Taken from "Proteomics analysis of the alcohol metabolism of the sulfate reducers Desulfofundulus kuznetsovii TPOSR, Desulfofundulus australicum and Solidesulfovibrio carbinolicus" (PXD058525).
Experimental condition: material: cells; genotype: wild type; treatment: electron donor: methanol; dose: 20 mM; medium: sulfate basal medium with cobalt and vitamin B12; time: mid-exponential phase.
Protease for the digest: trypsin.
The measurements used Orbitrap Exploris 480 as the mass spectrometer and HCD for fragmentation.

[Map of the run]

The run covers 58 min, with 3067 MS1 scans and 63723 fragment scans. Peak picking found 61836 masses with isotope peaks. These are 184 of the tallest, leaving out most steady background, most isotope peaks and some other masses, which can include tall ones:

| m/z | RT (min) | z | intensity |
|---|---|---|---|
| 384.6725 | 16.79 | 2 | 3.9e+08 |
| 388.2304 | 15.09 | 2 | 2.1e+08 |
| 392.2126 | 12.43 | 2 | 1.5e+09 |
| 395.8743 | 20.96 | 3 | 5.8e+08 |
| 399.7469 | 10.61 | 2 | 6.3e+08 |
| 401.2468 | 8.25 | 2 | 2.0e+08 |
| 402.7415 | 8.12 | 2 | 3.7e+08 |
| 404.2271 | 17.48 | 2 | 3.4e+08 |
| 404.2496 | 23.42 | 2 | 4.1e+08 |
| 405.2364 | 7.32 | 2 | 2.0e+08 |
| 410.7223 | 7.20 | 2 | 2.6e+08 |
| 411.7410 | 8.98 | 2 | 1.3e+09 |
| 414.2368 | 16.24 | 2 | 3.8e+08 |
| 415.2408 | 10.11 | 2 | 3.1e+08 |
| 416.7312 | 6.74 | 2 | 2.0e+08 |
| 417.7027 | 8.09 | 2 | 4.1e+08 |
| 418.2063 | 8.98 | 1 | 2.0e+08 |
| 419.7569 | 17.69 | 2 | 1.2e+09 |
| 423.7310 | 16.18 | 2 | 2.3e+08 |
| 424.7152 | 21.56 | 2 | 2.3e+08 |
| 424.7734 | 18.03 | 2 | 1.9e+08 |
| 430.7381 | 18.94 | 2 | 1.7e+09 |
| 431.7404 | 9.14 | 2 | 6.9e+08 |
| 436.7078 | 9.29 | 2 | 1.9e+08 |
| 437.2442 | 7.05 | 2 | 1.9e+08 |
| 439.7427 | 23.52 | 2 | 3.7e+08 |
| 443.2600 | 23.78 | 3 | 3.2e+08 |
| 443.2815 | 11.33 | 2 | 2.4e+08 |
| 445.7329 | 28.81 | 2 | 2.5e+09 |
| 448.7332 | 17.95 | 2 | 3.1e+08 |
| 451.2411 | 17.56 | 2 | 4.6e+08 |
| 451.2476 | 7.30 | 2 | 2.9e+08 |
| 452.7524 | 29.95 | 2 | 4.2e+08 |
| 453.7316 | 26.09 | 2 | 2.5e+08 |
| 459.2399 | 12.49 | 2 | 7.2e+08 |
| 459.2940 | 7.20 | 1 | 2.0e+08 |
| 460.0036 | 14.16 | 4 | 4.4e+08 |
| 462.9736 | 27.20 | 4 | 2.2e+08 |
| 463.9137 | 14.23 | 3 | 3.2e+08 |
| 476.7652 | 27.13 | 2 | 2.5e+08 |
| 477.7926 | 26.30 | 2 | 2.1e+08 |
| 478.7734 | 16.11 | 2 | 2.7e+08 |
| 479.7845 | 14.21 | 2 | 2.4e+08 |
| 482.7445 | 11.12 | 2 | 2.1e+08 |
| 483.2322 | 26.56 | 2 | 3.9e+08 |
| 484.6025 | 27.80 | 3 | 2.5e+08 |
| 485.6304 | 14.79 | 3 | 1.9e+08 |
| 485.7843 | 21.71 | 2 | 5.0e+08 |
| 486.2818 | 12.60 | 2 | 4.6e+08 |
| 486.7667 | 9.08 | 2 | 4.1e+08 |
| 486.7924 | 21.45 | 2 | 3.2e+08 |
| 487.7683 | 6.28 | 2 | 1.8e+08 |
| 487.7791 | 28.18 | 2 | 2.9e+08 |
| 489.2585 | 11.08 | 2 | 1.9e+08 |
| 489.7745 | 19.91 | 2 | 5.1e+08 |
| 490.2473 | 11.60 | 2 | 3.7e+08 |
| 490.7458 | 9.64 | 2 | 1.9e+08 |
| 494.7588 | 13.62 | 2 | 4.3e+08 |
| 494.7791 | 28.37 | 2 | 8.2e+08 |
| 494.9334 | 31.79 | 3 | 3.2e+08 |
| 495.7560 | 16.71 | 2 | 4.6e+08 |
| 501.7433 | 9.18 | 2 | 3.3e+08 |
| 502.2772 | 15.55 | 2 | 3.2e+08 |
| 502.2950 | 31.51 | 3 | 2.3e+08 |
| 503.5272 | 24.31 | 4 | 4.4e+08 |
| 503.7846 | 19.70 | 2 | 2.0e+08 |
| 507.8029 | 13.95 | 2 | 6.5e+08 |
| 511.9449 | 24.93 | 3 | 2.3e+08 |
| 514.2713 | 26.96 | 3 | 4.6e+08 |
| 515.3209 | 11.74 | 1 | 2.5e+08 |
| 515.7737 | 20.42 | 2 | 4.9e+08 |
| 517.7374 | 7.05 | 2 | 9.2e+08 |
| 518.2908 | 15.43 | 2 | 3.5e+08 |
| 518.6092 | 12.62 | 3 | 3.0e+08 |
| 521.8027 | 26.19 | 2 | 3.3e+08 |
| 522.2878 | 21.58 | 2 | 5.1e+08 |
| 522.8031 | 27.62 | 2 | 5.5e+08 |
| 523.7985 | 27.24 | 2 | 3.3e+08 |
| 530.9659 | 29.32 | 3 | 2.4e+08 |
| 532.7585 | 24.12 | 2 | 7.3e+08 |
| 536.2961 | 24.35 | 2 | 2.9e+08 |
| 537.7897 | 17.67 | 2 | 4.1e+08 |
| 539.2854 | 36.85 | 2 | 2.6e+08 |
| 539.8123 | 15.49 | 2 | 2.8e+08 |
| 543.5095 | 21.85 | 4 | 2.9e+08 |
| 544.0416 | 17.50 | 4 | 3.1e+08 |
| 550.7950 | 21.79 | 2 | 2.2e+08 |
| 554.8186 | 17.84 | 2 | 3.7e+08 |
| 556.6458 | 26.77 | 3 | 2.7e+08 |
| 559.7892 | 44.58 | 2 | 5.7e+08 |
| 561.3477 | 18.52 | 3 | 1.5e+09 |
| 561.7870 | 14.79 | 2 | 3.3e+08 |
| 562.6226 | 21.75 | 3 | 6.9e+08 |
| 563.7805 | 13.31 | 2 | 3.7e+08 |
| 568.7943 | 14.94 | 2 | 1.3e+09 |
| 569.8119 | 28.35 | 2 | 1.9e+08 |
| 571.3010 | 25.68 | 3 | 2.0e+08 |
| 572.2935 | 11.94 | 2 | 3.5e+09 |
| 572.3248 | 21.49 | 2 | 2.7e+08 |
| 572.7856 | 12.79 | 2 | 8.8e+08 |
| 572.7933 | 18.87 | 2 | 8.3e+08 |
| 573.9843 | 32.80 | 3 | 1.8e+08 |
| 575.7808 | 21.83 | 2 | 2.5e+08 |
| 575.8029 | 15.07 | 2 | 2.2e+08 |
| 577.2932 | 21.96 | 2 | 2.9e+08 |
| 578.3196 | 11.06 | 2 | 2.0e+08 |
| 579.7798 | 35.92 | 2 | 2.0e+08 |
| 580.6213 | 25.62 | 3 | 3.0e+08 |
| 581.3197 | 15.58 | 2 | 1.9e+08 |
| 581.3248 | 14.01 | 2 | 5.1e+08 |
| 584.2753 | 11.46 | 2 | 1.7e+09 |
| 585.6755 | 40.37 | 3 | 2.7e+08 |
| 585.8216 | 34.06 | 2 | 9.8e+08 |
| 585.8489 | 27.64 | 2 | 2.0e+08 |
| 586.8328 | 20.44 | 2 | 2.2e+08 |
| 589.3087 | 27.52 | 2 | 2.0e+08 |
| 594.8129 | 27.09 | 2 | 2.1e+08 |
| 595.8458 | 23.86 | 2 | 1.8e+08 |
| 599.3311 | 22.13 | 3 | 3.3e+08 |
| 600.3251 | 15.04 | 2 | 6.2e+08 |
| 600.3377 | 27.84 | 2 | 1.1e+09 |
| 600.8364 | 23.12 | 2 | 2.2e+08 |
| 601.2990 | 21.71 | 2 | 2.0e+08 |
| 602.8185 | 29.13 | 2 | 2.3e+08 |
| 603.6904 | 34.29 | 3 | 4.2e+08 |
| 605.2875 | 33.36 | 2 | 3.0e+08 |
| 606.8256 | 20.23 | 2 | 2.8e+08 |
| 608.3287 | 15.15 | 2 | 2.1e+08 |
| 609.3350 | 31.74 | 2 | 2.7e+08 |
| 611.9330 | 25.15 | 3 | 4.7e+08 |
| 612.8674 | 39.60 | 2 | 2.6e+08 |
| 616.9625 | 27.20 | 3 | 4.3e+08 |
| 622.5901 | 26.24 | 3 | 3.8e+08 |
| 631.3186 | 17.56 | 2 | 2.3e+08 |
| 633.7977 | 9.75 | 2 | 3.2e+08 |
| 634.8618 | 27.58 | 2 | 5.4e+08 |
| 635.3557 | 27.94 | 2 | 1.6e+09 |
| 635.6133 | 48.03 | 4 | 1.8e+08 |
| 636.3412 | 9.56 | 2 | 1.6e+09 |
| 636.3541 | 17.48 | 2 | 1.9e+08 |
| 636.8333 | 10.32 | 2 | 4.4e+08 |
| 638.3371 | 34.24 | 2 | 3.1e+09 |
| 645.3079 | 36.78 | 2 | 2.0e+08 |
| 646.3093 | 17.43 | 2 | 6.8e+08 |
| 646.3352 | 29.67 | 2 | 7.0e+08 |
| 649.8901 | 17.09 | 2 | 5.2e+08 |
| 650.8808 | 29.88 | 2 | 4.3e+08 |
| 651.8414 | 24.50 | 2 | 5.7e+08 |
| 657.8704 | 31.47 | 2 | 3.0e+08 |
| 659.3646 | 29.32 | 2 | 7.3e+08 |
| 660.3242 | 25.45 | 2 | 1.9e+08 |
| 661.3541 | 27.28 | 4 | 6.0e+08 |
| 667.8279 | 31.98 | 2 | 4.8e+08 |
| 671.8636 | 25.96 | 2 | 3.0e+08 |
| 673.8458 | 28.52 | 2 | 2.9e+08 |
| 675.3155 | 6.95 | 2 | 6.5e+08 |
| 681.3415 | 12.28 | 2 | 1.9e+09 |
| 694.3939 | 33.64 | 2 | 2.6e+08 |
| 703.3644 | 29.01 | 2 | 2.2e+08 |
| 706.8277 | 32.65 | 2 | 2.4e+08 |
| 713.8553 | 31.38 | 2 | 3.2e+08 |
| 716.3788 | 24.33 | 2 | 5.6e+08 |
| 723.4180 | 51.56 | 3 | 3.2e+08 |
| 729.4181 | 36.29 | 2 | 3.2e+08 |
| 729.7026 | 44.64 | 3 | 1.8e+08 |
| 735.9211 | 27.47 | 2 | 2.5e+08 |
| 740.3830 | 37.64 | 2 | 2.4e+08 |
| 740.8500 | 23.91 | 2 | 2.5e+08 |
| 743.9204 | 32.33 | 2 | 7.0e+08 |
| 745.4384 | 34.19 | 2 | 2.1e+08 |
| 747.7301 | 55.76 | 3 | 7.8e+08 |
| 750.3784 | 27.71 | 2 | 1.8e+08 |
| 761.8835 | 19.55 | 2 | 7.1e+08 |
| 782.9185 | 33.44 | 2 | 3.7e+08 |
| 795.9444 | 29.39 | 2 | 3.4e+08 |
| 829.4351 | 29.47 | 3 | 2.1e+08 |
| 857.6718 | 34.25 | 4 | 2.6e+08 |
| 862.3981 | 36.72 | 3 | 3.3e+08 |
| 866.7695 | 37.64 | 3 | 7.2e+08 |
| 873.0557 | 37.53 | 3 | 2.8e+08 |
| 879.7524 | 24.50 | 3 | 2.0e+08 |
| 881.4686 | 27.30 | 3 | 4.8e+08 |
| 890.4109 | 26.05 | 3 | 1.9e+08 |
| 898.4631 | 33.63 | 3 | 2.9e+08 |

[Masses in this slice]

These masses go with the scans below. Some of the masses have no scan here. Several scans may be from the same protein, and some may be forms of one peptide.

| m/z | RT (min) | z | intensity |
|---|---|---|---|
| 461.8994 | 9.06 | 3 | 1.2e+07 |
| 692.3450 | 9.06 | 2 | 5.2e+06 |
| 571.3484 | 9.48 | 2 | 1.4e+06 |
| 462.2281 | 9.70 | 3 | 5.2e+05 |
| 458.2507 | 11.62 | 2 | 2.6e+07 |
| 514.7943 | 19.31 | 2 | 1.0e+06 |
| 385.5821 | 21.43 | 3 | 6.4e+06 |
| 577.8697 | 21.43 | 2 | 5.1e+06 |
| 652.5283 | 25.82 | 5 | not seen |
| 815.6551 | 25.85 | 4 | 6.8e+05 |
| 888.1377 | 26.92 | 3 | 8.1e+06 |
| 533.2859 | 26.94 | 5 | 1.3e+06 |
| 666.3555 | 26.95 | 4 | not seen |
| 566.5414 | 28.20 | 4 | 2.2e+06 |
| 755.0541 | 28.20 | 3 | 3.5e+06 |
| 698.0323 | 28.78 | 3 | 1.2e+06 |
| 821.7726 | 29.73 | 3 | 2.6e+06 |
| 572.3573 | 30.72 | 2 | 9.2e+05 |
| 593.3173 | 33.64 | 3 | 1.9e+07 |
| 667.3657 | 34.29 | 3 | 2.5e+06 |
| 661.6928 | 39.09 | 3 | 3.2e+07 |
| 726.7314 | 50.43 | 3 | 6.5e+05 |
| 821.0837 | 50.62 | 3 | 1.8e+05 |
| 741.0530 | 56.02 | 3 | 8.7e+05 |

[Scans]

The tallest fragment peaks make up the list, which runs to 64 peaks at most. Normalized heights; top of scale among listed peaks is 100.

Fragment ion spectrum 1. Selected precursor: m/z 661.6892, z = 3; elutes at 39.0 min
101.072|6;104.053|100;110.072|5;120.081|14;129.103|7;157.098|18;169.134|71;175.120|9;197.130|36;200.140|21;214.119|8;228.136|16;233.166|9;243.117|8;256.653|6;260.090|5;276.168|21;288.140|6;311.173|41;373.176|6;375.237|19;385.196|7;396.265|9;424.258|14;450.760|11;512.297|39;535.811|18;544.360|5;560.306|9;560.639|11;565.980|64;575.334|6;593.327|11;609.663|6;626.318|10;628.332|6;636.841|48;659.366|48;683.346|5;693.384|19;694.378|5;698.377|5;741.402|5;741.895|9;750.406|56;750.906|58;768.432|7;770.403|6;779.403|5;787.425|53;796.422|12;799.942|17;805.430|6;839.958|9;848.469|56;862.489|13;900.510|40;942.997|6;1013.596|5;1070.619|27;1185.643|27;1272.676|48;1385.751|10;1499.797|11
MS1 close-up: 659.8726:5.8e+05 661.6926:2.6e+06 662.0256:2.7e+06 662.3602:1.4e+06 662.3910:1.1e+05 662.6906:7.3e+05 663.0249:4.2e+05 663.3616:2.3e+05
Candidates:
- VGMPVNLSDGLLQFHVTR [0.99]
From: Pyruvate kinase (pyk, A0A4V0YR92, Solidesulfovibrio carbinolicus)
Peak assignments:
  175.120 y1
  276.168 y2
  375.237 y3
  512.297 y4
  256.653 y4^2
  659.366 y5
  787.425 y6
  900.510 y7
  450.760 y7^2
  1013.596 y8
  1070.619 y9
  535.811 y9^2
  1185.643 y10
  593.327 y10^2
  1272.676 y11
  636.841 y11^2
  1385.751 y12
  693.384 y12^2
  1499.797 y13
  750.406 y13^2
  799.942 y14^2
  848.469 y15^2
  565.980 y15^3
  609.663 y16^3
  157.098 b2
  288.140 b3
  385.196 b4
  770.403 y6-NH3
  628.332 y11-NH3^2
  741.402 y13-H2O^2
  741.895 y13-NH3^2
  839.958 y15-NH3^2
  129.103 a2
  169.134 int PV-CO
  197.130 int PV
  200.140 int NL-CO
  214.119 int VN
  228.136 int NL
  260.090 int SDG
  311.173 int PVN
  373.176 int LSDG
  424.258 int PVNL
  626.318 int PVNLSD
  101.072 Q immonium
  104.053 M immonium
  110.072 H immonium
  120.081 F immonium
  750.906 y13^2 isotope

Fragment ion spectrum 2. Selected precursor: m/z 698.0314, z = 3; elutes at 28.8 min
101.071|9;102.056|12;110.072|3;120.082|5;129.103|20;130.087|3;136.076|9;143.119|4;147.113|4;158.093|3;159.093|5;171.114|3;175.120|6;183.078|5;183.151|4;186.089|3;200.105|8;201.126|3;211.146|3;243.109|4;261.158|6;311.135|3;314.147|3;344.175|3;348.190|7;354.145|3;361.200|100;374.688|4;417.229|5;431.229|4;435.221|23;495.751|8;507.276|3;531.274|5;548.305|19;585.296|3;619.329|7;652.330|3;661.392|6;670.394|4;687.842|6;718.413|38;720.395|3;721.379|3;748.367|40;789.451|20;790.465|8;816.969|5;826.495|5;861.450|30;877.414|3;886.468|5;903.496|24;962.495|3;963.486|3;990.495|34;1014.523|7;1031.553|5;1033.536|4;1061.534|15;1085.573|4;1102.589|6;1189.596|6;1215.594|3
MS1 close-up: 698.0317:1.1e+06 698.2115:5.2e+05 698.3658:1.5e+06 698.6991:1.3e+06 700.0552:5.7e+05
Candidates:
- ADRLYEIEAQNAGLLSSNK [0.99]
From: Pyruvate kinase (pyk, A0A4V0YR92, Solidesulfovibrio carbinolicus)
Peak assignments:
  147.113 y1
  261.158 y2
  348.190 y3
  435.221 y4
  548.305 y5
  661.392 y6
  718.413 y7
  789.451 y8
  903.496 y9
  1031.553 y10
  1102.589 y11
  619.329 b5
  748.367 b6
  374.688 b6^2
  861.450 b7
  431.229 b7^2
  990.495 b8
  495.751 b8^2
  1061.534 b9
  531.274 b9^2
  1189.596 b10
  687.842 b12^2
  129.103 y1-H2O
  130.087 y1-NH3
  886.468 y9-NH3
  1014.523 y10-NH3
  507.276 y10-H2O^2
  1085.573 y11-NH3
  962.495 a8
  1033.536 a9
  143.119 int GL-CO
  158.093 int NA-CO
  171.114 int GL
  186.089 int NA
  200.105 int AQ
  201.126 int LS
  243.109 int QN
  314.147 int AQN
  101.071 Q immonium
  102.056 E immonium
  136.076 Y immonium

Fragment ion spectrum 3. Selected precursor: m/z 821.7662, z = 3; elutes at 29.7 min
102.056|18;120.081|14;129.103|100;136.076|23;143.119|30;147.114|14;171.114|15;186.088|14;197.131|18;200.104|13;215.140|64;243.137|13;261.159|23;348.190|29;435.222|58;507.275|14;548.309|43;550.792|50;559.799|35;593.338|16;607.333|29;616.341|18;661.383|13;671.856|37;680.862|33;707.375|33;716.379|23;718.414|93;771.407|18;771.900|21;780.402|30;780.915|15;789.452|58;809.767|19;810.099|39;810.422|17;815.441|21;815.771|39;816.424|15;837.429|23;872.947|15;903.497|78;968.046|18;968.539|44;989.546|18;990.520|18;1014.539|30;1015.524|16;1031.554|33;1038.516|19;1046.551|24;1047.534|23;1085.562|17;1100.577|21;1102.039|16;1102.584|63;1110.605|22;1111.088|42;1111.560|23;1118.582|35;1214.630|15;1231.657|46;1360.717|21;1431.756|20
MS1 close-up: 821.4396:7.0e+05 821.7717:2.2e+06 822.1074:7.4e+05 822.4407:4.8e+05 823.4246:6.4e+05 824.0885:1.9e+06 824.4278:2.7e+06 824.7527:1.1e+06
Candidates:
- EIKADRLYEIEAQNAGLLSSNK with an M+1 precursor [0.90]
From: Pyruvate kinase (pyk, A0A4V0YR92, Solidesulfovibrio carbinolicus)
Peak assignments:
  147.114 y1
  261.159 y2
  348.190 y3
  435.222 y4
  548.309 y5
  661.383 y6
  718.414 y7
  789.452 y8
  903.497 y9
  1031.554 y10
  1102.584 y11
  1046.551 y19^2
  1110.605 y20^2
  243.137 b2
  989.546 b8
  1118.582 b9
  559.799 b9^2
  1231.657 b10
  616.341 b10^2
  1360.717 b11
  680.862 b11^2
  1431.756 b12
  716.379 b12^2
  780.402 b13^2
  837.429 b14^2
  872.947 b15^2
  1014.539 b18^2
  129.103 y1-H2O
  507.275 y10-H2O^2
  1085.562 y11-NH3
  1100.577 b9-H2O
  550.792 b9-H2O^2
  1214.630 b10-NH3
  607.333 b10-H2O^2
  671.856 b11-H2O^2
  707.375 b12-H2O^2
  771.407 b13-H2O^2
  771.900 b13-NH3^2
  102.056 a1
  215.140 a2
  815.441 p-H2O^3
  815.771 p-NH3^3
  143.119 int GL-CO
  171.114 int GL
  186.088 int NA
  200.104 int AQ
  136.076 Y immonium

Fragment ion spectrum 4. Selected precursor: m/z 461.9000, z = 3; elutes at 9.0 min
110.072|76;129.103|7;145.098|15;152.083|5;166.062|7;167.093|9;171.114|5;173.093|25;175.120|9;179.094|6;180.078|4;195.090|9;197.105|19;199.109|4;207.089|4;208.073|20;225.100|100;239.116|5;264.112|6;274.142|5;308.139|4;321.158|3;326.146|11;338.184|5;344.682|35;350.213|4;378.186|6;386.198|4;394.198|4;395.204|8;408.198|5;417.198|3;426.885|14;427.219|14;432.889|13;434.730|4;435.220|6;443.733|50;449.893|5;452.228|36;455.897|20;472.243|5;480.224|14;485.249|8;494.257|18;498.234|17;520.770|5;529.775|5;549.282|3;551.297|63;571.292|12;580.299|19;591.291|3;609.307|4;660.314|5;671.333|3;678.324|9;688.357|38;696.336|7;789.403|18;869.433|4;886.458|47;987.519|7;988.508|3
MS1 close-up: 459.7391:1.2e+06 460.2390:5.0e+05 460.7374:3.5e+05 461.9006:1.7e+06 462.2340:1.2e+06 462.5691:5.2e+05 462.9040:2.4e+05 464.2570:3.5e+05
Candidates:
- SHTATPTHVNYR [0.99]
From: Purine nucleoside phosphorylase (mtnP, A0A4P6HMP7, Solidesulfovibrio carbinolicus)
Peak assignments:
  175.120 y1
  338.184 y2
  452.228 y3
  551.297 y4
  688.357 y5
  344.682 y5^2
  789.403 y6
  395.204 y6^2
  886.458 y7
  443.733 y7^2
  494.257 y8^2
  529.775 y9^2
  580.299 y10^2
  432.889 y11^3
  225.100 b2
  326.146 b3
  498.234 b5
  696.336 b7
  417.198 b8^2
  321.158 y2-NH3
  671.333 y5-NH3
  386.198 y6-H2O^2
  869.433 y7-NH3
  434.730 y7-H2O^2
  435.220 y7-NH3^2
  485.249 y8-H2O^2
  520.770 y9-H2O^2
  571.292 y10-H2O^2
  207.089 b2-H2O
  308.139 b3-H2O
  480.224 b5-H2O
  678.324 b7-H2O
  408.198 b8-H2O^2
  197.105 a2
  455.897 p-H2O^3
  145.098 int TA-CO
  171.114 int TP-CO
  173.093 int TA
  199.109 int TP
  239.116 int HT
  274.142 int TAT
  549.282 int PTHVN
  110.072 H immonium

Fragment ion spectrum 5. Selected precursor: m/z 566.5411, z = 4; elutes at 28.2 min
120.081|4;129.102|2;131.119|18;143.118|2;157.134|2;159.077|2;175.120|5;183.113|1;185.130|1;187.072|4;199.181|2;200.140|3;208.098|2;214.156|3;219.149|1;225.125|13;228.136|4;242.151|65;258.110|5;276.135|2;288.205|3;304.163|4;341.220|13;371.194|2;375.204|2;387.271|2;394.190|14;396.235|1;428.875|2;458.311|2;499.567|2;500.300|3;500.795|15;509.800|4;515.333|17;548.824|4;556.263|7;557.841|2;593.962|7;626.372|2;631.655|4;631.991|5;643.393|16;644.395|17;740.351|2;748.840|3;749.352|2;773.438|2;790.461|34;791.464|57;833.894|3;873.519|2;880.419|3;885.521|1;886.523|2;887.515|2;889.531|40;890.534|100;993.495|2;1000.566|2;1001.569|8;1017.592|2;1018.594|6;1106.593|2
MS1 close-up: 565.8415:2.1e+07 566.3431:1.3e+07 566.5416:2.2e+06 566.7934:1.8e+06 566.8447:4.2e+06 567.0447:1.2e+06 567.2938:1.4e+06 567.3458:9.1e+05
Candidates:
- GEALLLGLPDERPDPDRDER [0.90]
From: Pyruvate kinase (pyk, A0A4V0YR92, Solidesulfovibrio carbinolicus)
Peak assignments:
  175.120 y1
  304.163 y2
  394.190 y6^2
  428.875 y10^3
  748.840 y12^2
  499.567 y12^3
  833.894 y14^2
  556.263 y14^3
  593.962 y15^3
  631.655 y16^3
  187.072 b2
  258.110 b3
  371.194 b4
  159.077 a2
  631.991 y16^3 isotope
Likely interfering peptide: IQVFQGAVLR, 2+, precursor 565.84. Ions: b2 242.151, y2 288.205, b3 341.220, y3 387.271, y4 458.311, y5 515.333, y6 643.393, y7 790.461, y8 889.531, y9 1017.592

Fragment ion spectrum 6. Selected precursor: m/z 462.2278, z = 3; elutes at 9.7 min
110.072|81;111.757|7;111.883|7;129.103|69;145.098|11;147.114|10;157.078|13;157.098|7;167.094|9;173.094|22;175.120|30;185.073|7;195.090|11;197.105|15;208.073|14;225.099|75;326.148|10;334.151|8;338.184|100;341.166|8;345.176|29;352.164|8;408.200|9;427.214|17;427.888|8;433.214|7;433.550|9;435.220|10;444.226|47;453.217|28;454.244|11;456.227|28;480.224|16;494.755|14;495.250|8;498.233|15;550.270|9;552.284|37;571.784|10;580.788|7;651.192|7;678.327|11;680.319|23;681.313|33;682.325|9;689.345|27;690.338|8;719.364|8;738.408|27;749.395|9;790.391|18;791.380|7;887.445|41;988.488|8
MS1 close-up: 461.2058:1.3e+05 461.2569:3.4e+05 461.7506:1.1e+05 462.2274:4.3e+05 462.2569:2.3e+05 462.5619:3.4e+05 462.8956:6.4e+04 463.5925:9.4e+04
Relative to scan 4, this peptide measures about 0.98 Da heavier. The peaks in common include that scan's b2, b3, b5, y1 and y2. Shifted by that mass, divided by the ion's charge: scan 4's y3 to 453.217, y4 to 552.284, y5 to 689.345, y5^2 to 345.176, y6 to 790.391.
Candidates:
- SHTATPTHVN[+0.9840]YR [0.99]
From: Purine nucleoside phosphorylase (mtnP, A0A4P6HMP7, Solidesulfovibrio carbinolicus)
Peak assignments:
  175.120 y1
  338.184 y2
  453.217 y3
  552.284 y4
  689.345 y5
  345.176 y5^2
  790.391 y6
  887.445 y7
  444.226 y7^2
  988.488 y8
  494.755 y8^2
  580.788 y10^2
  225.099 b2
  326.148 b3
  498.233 b5
  435.220 y7-H2O^2
  571.784 y10-H2O^2
  480.224 b5-H2O
  678.327 b7-H2O
  408.200 b8-H2O^2
  197.105 a2
  456.227 p-H2O^3
  145.098 int TA-CO
  173.094 int TA
  352.164 int HVN[+0.9840]
  550.270 int PTHVN[+0.9840]
  110.072 H immonium

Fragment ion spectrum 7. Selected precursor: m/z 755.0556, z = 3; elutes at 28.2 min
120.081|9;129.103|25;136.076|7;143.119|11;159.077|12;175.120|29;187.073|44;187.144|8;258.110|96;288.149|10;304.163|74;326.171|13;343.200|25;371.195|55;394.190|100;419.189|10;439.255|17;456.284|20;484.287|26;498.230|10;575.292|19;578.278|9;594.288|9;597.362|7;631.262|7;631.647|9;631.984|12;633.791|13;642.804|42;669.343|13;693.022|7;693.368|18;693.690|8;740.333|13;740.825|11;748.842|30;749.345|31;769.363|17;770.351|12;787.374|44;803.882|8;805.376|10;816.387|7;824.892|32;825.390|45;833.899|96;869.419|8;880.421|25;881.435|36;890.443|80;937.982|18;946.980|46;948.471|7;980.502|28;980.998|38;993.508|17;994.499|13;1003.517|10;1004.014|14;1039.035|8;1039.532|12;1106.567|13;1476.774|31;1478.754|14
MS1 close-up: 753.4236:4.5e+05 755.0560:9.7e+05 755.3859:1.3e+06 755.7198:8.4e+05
Same neutral mass as scan 5, at another charge and at about the same time. The peaks in common include that scan's b2, b3, b4, y1, y2, y6^2, y12^2 and y14^2.
Candidates:
- GEALLLGLPDERPDPDRDER [0.99]
From: Pyruvate kinase (pyk, A0A4V0YR92, Solidesulfovibrio carbinolicus)
Peak assignments:
  175.120 y1
  304.163 y2
  419.189 y3
  575.292 y4
  288.149 y4^2
  787.374 y6
  394.190 y6^2
  578.278 y9^2
  642.804 y10^2
  748.842 y12^2
  805.376 y13^2
  833.899 y14^2
  890.443 y15^2
  946.980 y16^2
  1003.517 y17^2
  1039.035 y18^2
  187.073 b2
  258.110 b3
  371.195 b4
  597.362 b6
  1476.774 b14
  980.502 b18^2
  769.363 y6-H2O
  770.351 y6-NH3
  633.791 y10-H2O^2
  740.333 y12-NH3^2
  824.892 y14-H2O^2
  825.390 y14-NH3^2
  881.435 y15-H2O^2
  937.982 y16-H2O^2
  159.077 a2
  343.200 a4
  326.171 int LPD
  498.230 int PDER
  749.345 y12^2 isotope
  980.998 b18^2 isotope
  1004.014 y17^2 isotope
  1039.532 y18^2 isotope

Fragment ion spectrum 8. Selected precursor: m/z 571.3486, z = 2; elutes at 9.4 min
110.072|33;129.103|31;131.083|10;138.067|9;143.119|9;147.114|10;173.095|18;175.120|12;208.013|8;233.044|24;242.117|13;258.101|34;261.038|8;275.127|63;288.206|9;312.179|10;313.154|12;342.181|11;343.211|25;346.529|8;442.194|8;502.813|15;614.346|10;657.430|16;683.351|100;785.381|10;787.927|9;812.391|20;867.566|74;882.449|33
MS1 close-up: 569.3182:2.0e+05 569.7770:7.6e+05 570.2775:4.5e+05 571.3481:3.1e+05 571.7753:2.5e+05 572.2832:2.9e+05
Candidates:
- HHPLPALTKK [0.90]
From: Pyruvate kinase (pyk, A0A4V0YR92, Solidesulfovibrio carbinolicus)
Peak assignments:
  147.114 y1
  657.430 y6
  867.566 y8
  502.813 y9^2
  275.127 b2
  129.103 y1-H2O
  110.072 H immonium

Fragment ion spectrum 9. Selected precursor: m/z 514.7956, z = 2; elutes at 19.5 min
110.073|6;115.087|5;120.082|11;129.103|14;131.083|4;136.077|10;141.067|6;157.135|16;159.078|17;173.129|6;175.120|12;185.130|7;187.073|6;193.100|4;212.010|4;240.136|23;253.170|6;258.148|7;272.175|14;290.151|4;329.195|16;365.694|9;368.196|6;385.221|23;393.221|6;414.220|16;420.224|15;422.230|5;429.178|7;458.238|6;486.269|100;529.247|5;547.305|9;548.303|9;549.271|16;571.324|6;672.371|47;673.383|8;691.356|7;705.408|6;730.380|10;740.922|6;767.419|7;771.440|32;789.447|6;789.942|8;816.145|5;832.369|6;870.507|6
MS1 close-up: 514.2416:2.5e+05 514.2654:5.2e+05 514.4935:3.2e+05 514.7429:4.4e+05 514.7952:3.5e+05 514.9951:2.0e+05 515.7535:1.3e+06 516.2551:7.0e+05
Candidates:
- GTVVTIEGPR [0.99]
From: Purine nucleoside phosphorylase (mtnP, A0A4P6HMP7, Solidesulfovibrio carbinolicus)
Peak assignments:
  175.120 y1
  272.175 y2
  329.195 y3
  458.238 y4
  571.324 y5
  672.371 y6
  771.440 y7
  870.507 y8
  159.078 b2
  258.148 b3
  141.067 b2-H2O
  240.136 b3-H2O
  131.083 a2

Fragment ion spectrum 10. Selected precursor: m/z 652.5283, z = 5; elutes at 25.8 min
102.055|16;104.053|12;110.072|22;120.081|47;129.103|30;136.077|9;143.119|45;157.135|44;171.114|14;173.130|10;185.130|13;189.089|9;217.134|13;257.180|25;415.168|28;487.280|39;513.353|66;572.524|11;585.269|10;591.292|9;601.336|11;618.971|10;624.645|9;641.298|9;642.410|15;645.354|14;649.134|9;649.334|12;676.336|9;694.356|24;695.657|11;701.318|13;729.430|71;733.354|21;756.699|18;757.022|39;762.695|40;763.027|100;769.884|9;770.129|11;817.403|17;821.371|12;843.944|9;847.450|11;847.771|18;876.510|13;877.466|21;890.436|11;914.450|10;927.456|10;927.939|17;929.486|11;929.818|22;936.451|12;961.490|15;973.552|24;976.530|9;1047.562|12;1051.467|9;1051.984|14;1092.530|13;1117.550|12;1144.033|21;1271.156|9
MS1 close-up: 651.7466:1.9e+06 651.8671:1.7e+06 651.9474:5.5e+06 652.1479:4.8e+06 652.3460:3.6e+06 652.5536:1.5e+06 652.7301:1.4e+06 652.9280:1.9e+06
Candidates:
- ALTFHDRFEPHNPAHTPMADPFSEPLRK [0.90]
From: Purine nucleoside phosphorylase (mtnP, A0A4P6HMP7, Solidesulfovibrio carbinolicus)
Peak assignments:
  513.353 y4
  257.180 y4^2
  729.430 y6
  973.552 y8
  487.280 y8^2
  694.356 y12^2
  185.130 b2
  1117.550 b9
  676.336 b11^2
  733.354 b12^2
  817.403 b14^2
  936.451 b16^2
  624.645 b16^3
  762.695 b20^3
  129.103 y1-H2O
  927.456 b16-H2O^2
  927.939 b16-NH3^2
  157.135 a2
  415.168 int PMAD
  102.055 E immonium
  104.053 M immonium
  110.072 H immonium
  120.081 F immonium
  763.027 b20^3 isotope

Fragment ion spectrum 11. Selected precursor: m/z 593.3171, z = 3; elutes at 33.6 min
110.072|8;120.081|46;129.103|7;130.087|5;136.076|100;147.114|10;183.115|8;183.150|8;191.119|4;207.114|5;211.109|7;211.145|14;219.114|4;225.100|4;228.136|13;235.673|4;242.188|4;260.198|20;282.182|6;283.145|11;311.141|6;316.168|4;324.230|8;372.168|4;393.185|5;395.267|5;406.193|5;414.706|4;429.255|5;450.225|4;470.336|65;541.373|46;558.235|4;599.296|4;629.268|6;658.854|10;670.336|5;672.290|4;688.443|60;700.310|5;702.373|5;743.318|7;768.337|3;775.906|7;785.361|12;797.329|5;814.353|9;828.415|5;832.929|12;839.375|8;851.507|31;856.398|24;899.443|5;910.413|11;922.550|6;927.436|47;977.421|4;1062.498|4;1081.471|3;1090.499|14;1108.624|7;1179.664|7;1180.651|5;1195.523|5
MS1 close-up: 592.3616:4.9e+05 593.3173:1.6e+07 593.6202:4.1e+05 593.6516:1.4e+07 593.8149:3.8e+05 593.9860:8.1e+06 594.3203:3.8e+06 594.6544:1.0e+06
Candidates:
- LNFSHADAAYFAPIIK [0.99]
From: Pyruvate kinase (pyk, A0A4V0YR92, Solidesulfovibrio carbinolicus)
Peak assignments:
  147.114 y1
  260.198 y2
  470.336 y4
  235.673 y4^2
  541.373 y5
  688.443 y6
  851.507 y7
  922.550 y8
  658.854 y12^2
  702.373 y13^2
  775.906 y14^2
  832.929 y15^2
  228.136 b2
  599.296 b5
  670.336 b6
  785.361 b7
  393.185 b7^2
  856.398 b8
  927.436 b9
  1090.499 b10
  129.103 y1-H2O
  130.087 y1-NH3
  242.188 y2-H2O
  211.109 b2-NH3
  768.337 b7-NH3
  839.375 b8-NH3
  910.413 b9-NH3
  899.443 a9
  183.150 int PI-CO
  191.119 int FA-CO
  211.145 int PI
  219.114 int FA
  225.100 int SH
  282.182 int API
  283.145 int YF-CO
  311.141 int YF
  316.168 int FAP
  324.230 int PII
  372.168 int FSH
  395.267 int APII
  429.255 int FAPI
  110.072 H immonium
  120.081 F immonium
  136.076 Y immonium

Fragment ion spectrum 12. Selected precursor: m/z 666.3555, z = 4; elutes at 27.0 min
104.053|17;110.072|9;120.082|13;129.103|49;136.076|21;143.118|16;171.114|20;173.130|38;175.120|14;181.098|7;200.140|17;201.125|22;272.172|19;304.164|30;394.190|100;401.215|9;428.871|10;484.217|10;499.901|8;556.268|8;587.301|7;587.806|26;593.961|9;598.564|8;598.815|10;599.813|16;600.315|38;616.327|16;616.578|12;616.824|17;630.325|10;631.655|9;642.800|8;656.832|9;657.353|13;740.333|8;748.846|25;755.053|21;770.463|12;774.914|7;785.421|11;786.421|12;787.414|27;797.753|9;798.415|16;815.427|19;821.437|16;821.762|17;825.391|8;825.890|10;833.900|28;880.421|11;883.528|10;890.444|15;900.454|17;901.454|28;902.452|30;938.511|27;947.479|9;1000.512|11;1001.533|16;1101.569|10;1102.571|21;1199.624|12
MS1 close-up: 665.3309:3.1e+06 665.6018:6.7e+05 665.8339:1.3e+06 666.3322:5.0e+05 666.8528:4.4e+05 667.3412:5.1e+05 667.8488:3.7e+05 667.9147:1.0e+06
Relative to scan 7, the neutral mass is about 399.25 Da heavier. The peaks in common include scan 7's y1, y2, y6^2, y10^2, y12^2, y14^2 and y15^2. Moved by the same mass: scan 7's b3 to 657.353 (b7 here).
Candidates:
- TVAKGEALLLGLPDERPDPDRDER [0.99]
From: Pyruvate kinase (pyk, A0A4V0YR92, Solidesulfovibrio carbinolicus)
Peak assignments:
  175.120 y1
  304.164 y2
  394.190 y6^2
  642.800 y10^2
  428.871 y10^3
  748.846 y12^2
  833.900 y14^2
  556.268 y14^3
  890.444 y15^2
  593.961 y15^3
  631.655 y16^3
  755.053 y20^3
  797.753 y21^3
  598.564 y21^4
  821.437 y22^3
  616.327 y22^4
  201.125 b2
  657.353 b7
  883.528 b9
  938.511 b18^2
  740.333 y12-NH3^2
  825.391 y14-NH3^2
  173.130 a2
  484.217 int DPDR
  598.815 y21^4 isotope
  616.578 y22^4 isotope
  616.824 y22^4 2nd isotope
  825.890 y14-NH3^2 isotope

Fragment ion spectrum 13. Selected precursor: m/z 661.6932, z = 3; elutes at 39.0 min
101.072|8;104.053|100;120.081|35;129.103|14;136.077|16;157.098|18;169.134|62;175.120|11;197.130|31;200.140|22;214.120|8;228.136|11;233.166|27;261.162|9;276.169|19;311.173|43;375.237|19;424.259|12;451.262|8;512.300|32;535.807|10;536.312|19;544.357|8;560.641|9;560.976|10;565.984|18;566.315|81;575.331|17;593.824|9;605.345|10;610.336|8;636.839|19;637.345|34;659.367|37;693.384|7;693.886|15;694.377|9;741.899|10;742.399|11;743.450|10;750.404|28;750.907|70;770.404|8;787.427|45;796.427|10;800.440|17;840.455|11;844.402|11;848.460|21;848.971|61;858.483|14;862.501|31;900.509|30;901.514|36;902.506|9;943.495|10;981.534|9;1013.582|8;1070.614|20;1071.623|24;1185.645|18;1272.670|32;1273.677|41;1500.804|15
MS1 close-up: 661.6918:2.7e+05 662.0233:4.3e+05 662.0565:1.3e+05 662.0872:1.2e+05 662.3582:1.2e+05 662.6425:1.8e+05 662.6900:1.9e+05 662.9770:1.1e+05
The same precursor as scan 1 and at about the same time. The peaks in common include that scan's y9^2, y10, y11, y11^2, y12^2, y13^2, y15^2 and y15^3.
Candidates:
- VGMPVNLSDGLLQFHVTR [0.99]
From: Pyruvate kinase (pyk, A0A4V0YR92, Solidesulfovibrio carbinolicus)
Peak assignments:
  175.120 y1
  276.169 y2
  375.237 y3
  512.300 y4
  659.367 y5
  787.427 y6
  900.509 y7
  1013.582 y8
  1070.614 y9
  535.807 y9^2
  1185.645 y10
  1272.670 y11
  636.839 y11^2
  693.384 y12^2
  750.404 y13^2
  848.460 y15^2
  565.984 y15^3
  157.098 b2
  770.404 y6-NH3
  741.899 y13-NH3^2
  129.103 a2
  311.173 int PVN
  424.259 int PVNL
  101.072 Q immonium
  104.053 M immonium
  120.081 F immonium
  742.399 y13-NH3^2 isotope
  1071.623 y9 isotope
  1273.677 y11 isotope

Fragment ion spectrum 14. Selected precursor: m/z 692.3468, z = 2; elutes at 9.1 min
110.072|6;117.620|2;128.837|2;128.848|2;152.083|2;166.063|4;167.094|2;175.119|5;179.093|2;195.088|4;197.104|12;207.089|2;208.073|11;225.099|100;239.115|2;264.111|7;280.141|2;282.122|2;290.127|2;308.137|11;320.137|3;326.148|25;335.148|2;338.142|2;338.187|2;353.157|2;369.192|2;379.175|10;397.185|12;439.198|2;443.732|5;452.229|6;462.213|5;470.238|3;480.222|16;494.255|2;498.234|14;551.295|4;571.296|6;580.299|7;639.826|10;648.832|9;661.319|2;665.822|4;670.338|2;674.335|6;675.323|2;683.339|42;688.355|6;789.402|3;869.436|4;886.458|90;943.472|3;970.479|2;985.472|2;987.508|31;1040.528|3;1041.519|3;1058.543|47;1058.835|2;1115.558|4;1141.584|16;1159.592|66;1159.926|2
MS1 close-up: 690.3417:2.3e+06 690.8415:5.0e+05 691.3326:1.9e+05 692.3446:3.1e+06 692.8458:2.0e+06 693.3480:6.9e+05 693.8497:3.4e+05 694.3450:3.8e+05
The same neutral mass as scan 4, at another charge and at about the same time. The peaks in common include that scan's y3, y4, y5, y6, y7, y7^2, y8^2 and y10^2.
Candidates:
- SHTATPTHVNYR [0.99]
From: Purine nucleoside phosphorylase (mtnP, A0A4P6HMP7, Solidesulfovibrio carbinolicus)
Peak assignments:
  175.119 y1
  338.187 y2
  452.229 y3
  551.295 y4
  688.355 y5
  789.402 y6
  886.458 y7
  443.732 y7^2
  987.508 y8
  494.255 y8^2
  1058.543 y9
  1159.592 y10
  580.299 y10^2
  648.832 y11^2
  225.099 b2
  326.148 b3
  397.185 b4
  498.234 b5
  869.436 y7-NH3
  970.479 y8-NH3
  1040.528 y9-H2O
  1041.519 y9-NH3
  1141.584 y10-H2O
  571.296 y10-H2O^2
  639.826 y11-H2O^2
  207.089 b2-H2O
  308.137 b3-H2O
  379.175 b4-H2O
  480.222 b5-H2O
  197.104 a2
  369.192 a4
  470.238 a5
  683.339 p-H2O^2
  239.115 int HT
  110.072 H immonium

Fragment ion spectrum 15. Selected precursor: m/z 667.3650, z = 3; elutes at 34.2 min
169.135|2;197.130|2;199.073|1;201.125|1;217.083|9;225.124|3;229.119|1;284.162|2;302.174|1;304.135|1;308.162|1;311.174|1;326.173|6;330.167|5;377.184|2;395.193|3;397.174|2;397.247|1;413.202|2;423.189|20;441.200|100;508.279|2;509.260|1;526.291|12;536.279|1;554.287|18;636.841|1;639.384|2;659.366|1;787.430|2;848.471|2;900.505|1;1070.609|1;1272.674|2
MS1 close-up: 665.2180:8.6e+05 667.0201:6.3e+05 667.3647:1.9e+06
Candidates:
- VGM[+15.9949]PVNLSDGLLQFHVTR with an M+1 precursor [0.85]
From: Pyruvate kinase (pyk, A0A4V0YR92, Solidesulfovibrio carbinolicus)
Peak assignments:
  659.366 y5
  787.430 y6
  900.505 y7
  1070.609 y9
  1272.674 y11
  636.841 y11^2
  848.471 y15^2
  304.135 b3

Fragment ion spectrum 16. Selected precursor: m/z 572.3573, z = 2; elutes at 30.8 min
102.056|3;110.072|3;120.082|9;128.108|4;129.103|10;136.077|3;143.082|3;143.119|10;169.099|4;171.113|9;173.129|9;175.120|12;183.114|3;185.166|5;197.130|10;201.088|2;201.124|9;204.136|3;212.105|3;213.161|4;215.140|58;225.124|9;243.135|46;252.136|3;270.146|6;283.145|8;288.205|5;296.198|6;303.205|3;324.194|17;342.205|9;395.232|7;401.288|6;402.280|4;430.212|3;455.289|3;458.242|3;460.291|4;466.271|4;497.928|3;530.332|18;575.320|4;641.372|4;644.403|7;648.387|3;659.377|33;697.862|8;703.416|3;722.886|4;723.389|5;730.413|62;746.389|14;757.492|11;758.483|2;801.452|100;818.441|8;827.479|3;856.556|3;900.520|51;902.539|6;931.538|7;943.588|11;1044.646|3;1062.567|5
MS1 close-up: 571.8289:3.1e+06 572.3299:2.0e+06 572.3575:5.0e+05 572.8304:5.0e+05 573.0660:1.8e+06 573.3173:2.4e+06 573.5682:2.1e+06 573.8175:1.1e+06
Candidates:
- VTSVLIEVVGK [0.90]
From: Purine nucleoside phosphorylase (mtnP, A0A4P6HMP7, Solidesulfovibrio carbinolicus)
Peak assignments:
  204.136 y2
  303.205 y3
  644.403 y6
  757.492 y7
  856.556 y8
  943.588 y9
  1044.646 y10
  201.124 b2
  129.103 y1-H2O
  183.114 b2-H2O
  270.146 b3-H2O
  173.129 a2
  102.056 E immonium
Likely interfering peptide: ELVAAEEILR, 2+, precursor 571.83. Ions: y1 175.120, b2 243.135, y2 288.205, b3 342.205, y3 401.288, y4 530.332, y5 659.377, y6 730.413, y7 801.452, y8 900.520

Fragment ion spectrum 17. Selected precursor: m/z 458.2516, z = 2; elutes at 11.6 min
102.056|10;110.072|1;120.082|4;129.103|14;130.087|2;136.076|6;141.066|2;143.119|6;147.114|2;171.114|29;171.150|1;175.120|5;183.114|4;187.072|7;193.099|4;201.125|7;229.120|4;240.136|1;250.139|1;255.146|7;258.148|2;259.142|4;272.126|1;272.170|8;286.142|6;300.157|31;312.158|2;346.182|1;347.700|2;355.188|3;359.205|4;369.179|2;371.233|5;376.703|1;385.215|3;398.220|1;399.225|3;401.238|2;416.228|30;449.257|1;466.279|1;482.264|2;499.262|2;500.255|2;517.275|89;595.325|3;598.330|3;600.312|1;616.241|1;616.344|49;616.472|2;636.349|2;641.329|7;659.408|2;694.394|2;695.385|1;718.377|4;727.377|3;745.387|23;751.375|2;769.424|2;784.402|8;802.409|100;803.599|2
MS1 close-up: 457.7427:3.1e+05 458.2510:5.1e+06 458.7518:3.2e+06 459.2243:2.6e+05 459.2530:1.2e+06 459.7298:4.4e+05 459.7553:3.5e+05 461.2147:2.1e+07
Candidates:
- IGEVTGSPR [0.99]
From: Pyruvate kinase (pyk, A0A4V0YR92, Solidesulfovibrio carbinolicus)
Peak assignments:
  175.120 y1
  272.170 y2
  359.205 y3
  416.228 y4
  517.275 y5
  259.142 y5^2
  616.344 y6
  745.387 y7
  802.409 y8
  171.114 b2
  300.157 b3
  399.225 b4
  255.146 y2-NH3
  398.220 y4-H2O
  499.262 y5-H2O
  250.139 y5-H2O^2
  598.330 y6-H2O
  727.377 y7-H2O
  784.402 y8-H2O
  482.264 b5-H2O
  143.119 a2
  371.233 a4
  183.114 int VT-H2O
  187.072 int GE
  201.125 int VT
  229.120 int EV
  240.136 int VTG-H2O
  258.148 int VTG
  286.142 int GEV
  102.056 E immonium

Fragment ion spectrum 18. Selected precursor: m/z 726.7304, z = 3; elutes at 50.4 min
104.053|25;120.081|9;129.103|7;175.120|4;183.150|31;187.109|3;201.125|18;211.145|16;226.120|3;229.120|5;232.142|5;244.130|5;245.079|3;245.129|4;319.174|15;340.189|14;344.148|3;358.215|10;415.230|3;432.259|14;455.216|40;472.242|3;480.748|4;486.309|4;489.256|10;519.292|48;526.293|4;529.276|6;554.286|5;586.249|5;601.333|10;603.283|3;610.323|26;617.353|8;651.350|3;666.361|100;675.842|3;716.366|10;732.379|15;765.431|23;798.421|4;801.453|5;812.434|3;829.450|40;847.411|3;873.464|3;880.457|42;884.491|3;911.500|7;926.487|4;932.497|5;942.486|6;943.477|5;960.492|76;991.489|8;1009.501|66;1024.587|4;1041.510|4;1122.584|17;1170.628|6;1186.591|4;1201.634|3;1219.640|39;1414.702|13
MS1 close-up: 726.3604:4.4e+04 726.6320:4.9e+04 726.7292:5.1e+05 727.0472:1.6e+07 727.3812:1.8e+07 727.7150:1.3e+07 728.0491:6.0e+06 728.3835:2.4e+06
Candidates:
- AEIGRGDLVILDQFIDFTR [0.75]
From: Purine nucleoside phosphorylase (mtnP, A0A4P6HMP7, Solidesulfovibrio carbinolicus), if the peptide is right
Peak assignments:
  175.120 y1
  651.350 y5
  798.421 y6
  926.487 y7
  1041.510 y8
  812.434 b8
  911.500 b9
  1024.587 b10
  120.081 F immonium

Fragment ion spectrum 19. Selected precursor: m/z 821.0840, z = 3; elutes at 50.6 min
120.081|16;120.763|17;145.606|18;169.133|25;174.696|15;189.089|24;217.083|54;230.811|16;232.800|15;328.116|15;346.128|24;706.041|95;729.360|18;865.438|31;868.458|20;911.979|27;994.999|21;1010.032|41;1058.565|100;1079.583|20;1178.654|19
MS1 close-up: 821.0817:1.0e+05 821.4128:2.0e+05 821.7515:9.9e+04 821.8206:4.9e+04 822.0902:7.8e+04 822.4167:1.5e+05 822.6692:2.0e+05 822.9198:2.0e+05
Candidates:
- TDEPPVSWEEIVTIFKENAEK [0.90]
From: Purine nucleoside phosphorylase (mtnP, A0A4P6HMP7, Solidesulfovibrio carbinolicus)
Peak assignments:
  865.438 y7
  1079.583 y9
  1178.654 y10
  868.458 y14^2
  911.979 y15^2
  1010.032 y17^2
  1058.565 y18^2
  706.041 y18^3
  217.083 b2
  346.128 b3
  328.116 b3-H2O
  189.089 a2
  120.081 F immonium

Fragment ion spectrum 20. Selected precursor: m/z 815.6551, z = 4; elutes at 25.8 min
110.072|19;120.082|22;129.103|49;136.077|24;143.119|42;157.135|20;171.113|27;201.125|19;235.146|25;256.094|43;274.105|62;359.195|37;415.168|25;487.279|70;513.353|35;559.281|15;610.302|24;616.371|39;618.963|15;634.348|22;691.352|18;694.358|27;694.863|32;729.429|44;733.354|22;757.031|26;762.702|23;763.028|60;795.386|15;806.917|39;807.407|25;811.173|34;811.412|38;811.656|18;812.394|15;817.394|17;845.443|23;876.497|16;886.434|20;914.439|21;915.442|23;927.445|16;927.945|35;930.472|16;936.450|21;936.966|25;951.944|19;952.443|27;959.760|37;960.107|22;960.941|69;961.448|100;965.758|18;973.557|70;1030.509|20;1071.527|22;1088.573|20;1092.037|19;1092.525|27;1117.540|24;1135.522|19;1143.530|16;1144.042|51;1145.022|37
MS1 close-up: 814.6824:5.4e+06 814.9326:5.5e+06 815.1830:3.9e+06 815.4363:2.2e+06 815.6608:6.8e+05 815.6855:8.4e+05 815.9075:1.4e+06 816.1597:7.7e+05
Candidates:
- ALTFHDRFEPHNPAHTPMADPFSEPLRK with an M+1 precursor [0.90]
From: Purine nucleoside phosphorylase (mtnP, A0A4P6HMP7, Solidesulfovibrio carbinolicus)
Peak assignments:
  513.353 y4
  729.429 y6
  876.497 y7
  973.557 y8
  487.279 y8^2
  1088.573 y9
  694.358 y12^2
  1071.527 y19^2
  1117.540 b9
  559.281 b9^2
  733.354 b12^2
  817.394 b14^2
  936.450 b16^2
  1143.530 b20^2
  762.702 b20^3
  129.103 y1-H2O
  927.445 b16-H2O^2
  927.945 b16-NH3^2
  157.135 a2
  415.168 int PMAD
  110.072 H immonium
  120.082 F immonium
  694.863 y12^2 isotope
  1144.042 b20^2 isotope

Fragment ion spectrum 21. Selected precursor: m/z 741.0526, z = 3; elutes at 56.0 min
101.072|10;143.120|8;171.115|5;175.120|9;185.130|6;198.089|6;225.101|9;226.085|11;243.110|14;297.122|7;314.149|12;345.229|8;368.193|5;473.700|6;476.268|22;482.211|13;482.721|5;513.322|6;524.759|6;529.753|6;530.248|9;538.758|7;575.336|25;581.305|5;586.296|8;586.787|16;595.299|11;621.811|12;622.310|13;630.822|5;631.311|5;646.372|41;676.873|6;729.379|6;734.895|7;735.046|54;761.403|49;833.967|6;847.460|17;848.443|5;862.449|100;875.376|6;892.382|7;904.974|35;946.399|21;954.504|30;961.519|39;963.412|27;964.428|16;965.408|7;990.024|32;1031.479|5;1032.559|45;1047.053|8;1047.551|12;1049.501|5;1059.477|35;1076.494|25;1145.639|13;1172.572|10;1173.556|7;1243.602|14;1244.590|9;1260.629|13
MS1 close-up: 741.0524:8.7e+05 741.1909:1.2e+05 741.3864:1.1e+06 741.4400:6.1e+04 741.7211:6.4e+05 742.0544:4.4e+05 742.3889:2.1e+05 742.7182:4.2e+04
Candidates:
- QNAVDNLDAILAVTDAVMVAR with a sodium ion in place of a proton (+21.982 Da); the site is not settled [0.90]
From: Pyruvate kinase (pyk, A0A4V0YR92, Solidesulfovibrio carbinolicus)
Peak assignments:
  175.120 y1
  345.229 y3
  476.268 y4
  575.336 y5
  646.372 y6
  761.403 y7
  862.449 y8
  961.519 y9
  1032.559 y10
  1145.639 y11
  847.460 y16^2
  904.974 y17^2
  954.504 y18^2
  990.024 y19^2
  1047.053 y20^2
  243.110 b2
  314.149 b3
  892.382 b8
  963.412 b9
  1076.494 b10
  1260.629 b12
  225.101 b2-H2O
  226.085 b2-NH3
  297.122 b3-NH3
  946.399 b9-NH3
  1059.477 b10-NH3
  1172.572 b11-NH3
  1243.602 b12-NH3
  101.072 a1
  735.046 p-H2O^3
  143.120 int AV-CO
  171.115 int AV
  185.130 int AI
  1047.551 y20^2 isotope

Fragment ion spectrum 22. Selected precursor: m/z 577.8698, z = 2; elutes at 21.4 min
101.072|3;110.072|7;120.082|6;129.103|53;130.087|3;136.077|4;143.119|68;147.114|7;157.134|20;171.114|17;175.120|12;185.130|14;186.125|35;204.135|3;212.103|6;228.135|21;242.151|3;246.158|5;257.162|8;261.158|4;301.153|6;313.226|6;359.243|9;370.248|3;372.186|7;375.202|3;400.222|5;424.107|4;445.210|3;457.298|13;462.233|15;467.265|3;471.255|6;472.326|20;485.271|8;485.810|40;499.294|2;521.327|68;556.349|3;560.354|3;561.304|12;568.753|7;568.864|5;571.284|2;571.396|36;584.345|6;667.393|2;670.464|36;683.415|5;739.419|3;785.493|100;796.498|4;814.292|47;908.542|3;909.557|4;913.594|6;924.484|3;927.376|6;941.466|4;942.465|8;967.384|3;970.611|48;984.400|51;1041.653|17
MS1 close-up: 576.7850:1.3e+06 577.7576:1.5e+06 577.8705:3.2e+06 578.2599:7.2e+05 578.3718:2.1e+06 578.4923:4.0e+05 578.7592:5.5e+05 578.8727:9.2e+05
Candidates:
- IAGKDVVLLAR [0.99]
From: Purine nucleoside phosphorylase (mtnP, A0A4P6HMP7, Solidesulfovibrio carbinolicus)
Peak assignments:
  175.120 y1
  246.158 y2
  359.243 y3
  472.326 y4
  571.396 y5
  670.464 y6
  785.493 y7
  913.594 y8
  457.298 y8^2
  970.611 y9
  485.810 y9^2
  1041.653 y10
  521.327 y10^2
  185.130 b2
  242.151 b3
  370.248 b4
  485.271 b5
  584.345 b6
  683.415 b7
  796.498 b8
  467.265 b5-H2O
  157.134 a2
  556.349 a6
  568.864 p-H2O^2
  186.125 int GK
  257.162 int AGK
  301.153 int GKD
  400.222 int GKDV

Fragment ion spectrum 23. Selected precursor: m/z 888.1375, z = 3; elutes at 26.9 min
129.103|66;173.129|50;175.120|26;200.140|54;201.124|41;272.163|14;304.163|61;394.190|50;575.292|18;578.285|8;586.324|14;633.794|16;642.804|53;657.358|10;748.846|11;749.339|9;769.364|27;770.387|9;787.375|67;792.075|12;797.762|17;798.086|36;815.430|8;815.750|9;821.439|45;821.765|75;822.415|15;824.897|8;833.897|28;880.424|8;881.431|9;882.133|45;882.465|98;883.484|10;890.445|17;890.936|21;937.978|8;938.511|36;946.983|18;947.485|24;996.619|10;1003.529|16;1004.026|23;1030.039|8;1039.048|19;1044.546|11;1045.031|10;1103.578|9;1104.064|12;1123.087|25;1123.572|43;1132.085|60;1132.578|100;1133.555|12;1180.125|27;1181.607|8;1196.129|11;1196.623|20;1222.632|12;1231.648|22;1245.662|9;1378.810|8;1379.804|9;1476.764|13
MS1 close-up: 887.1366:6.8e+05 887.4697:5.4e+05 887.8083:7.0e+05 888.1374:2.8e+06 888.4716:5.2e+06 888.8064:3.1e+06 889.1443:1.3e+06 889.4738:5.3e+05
The same neutral mass as scan 12, in a different charge state and at about the same time. Shared peaks include scan 12's b18^2, y1, y2, y6^2, y10^2, y12^2, y14^2 and y15^2.
Candidates:
- TVAKGEALLLGLPDERPDPDRDER [0.99]
From: Pyruvate kinase (pyk, A0A4V0YR92, Solidesulfovibrio carbinolicus)
Peak assignments:
  175.120 y1
  304.163 y2
  575.292 y4
  787.375 y6
  394.190 y6^2
  578.285 y9^2
  642.804 y10^2
  748.846 y12^2
  833.897 y14^2
  890.445 y15^2
  946.983 y16^2
  1003.529 y17^2
  1039.048 y18^2
  1103.578 y19^2
  1132.085 y20^2
  1196.129 y21^2
  1231.648 y22^2
  201.124 b2
  272.163 b3
  586.324 b6
  657.358 b7
  996.619 b10
  1378.810 b14
  938.511 b18^2
  1044.546 b20^2
  1180.125 b22^2
  769.364 y6-H2O
  633.794 y10-H2O^2
  824.897 y14-H2O^2
  881.431 y15-H2O^2
  937.978 y16-H2O^2
  1030.039 y18-H2O^2
  1123.087 y20-H2O^2
  1123.572 y20-NH3^2
  1222.632 y22-H2O^2
  173.129 a2
  882.133 p-H2O^3
  882.465 p-NH3^3
  200.140 int AK
  947.485 y16^2 isotope
  1004.026 y17^2 isotope
  1132.578 y20^2 isotope
  1196.623 y21^2 isotope
  1379.804 b14 isotope

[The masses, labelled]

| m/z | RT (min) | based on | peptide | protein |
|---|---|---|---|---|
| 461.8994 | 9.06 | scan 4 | SHTATPTHVNYR | mtnP |
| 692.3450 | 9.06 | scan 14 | SHTATPTHVNYR | mtnP |
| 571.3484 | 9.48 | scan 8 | HHPLPALTKK | pyk |
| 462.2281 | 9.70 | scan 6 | SHTATPTHVN[+0.9840]YR | mtnP |
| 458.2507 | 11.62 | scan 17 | IGEVTGSPR | pyk |
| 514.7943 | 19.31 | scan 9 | GTVVTIEGPR | mtnP |
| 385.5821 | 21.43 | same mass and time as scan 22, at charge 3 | IAGKDVVLLAR | mtnP |
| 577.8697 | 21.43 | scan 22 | IAGKDVVLLAR | mtnP |
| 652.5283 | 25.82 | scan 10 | ALTFHDRFEPHNPAHTPMADPFSEPLRK | mtnP |
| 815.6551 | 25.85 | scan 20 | ALTFHDRFEPHNPAHTPMADPFSEPLRK with an M+1 precursor | mtnP |
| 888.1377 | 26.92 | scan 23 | TVAKGEALLLGLPDERPDPDRDER | pyk |
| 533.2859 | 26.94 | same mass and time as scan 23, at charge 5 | TVAKGEALLLGLPDERPDPDRDER | pyk |
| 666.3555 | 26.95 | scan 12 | TVAKGEALLLGLPDERPDPDRDER | pyk |
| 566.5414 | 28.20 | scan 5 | GEALLLGLPDERPDPDRDER | pyk |
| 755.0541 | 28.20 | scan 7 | GEALLLGLPDERPDPDRDER | pyk |
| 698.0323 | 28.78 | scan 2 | ADRLYEIEAQNAGLLSSNK | pyk |
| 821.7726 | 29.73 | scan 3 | EIKADRLYEIEAQNAGLLSSNK with an M+1 precursor | pyk |
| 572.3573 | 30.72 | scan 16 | VTSVLIEVVGK | mtnP |
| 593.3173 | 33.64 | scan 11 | LNFSHADAAYFAPIIK | pyk |
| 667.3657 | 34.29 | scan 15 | VGM[+15.9949]PVNLSDGLLQFHVTR with an M+1 precursor | pyk |
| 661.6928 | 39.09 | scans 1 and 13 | VGMPVNLSDGLLQFHVTR | pyk |
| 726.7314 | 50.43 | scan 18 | AEIGRGDLVILDQFIDFTR (uncertain) | mtnP, if the peptide is right |
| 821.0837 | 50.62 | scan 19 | TDEPPVSWEEIVTIFKENAEK | mtnP |
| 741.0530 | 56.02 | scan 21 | QNAVDNLDAILAVTDAVMVAR with a sodium ion in place of a proton (+21.982 Da) (unlocalised) | pyk |

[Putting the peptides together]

- Scans 1, 2, 3, 5, 7, 8, 11, 12, 13, 15, 17, 21 and 23: 9 peptides of Pyruvate kinase (pyk, A0A4V0YR92, Solidesulfovibrio carbinolicus). These scans cover residues 32-47, 73-105, 121-160, 168-177 and 227-247 of its 475 residues.
- Scans 4, 6, 9, 10, 14, 16, 19, 20 and 22: 6 peptides of Purine nucleoside phosphorylase (mtnP, A0A4P6HMP7, Solidesulfovibrio carbinolicus). These scans cover residues 41-51, 55-66, 112-139, 156-165 and 215-246 of its 247 residues. Scan 18 may belong here too.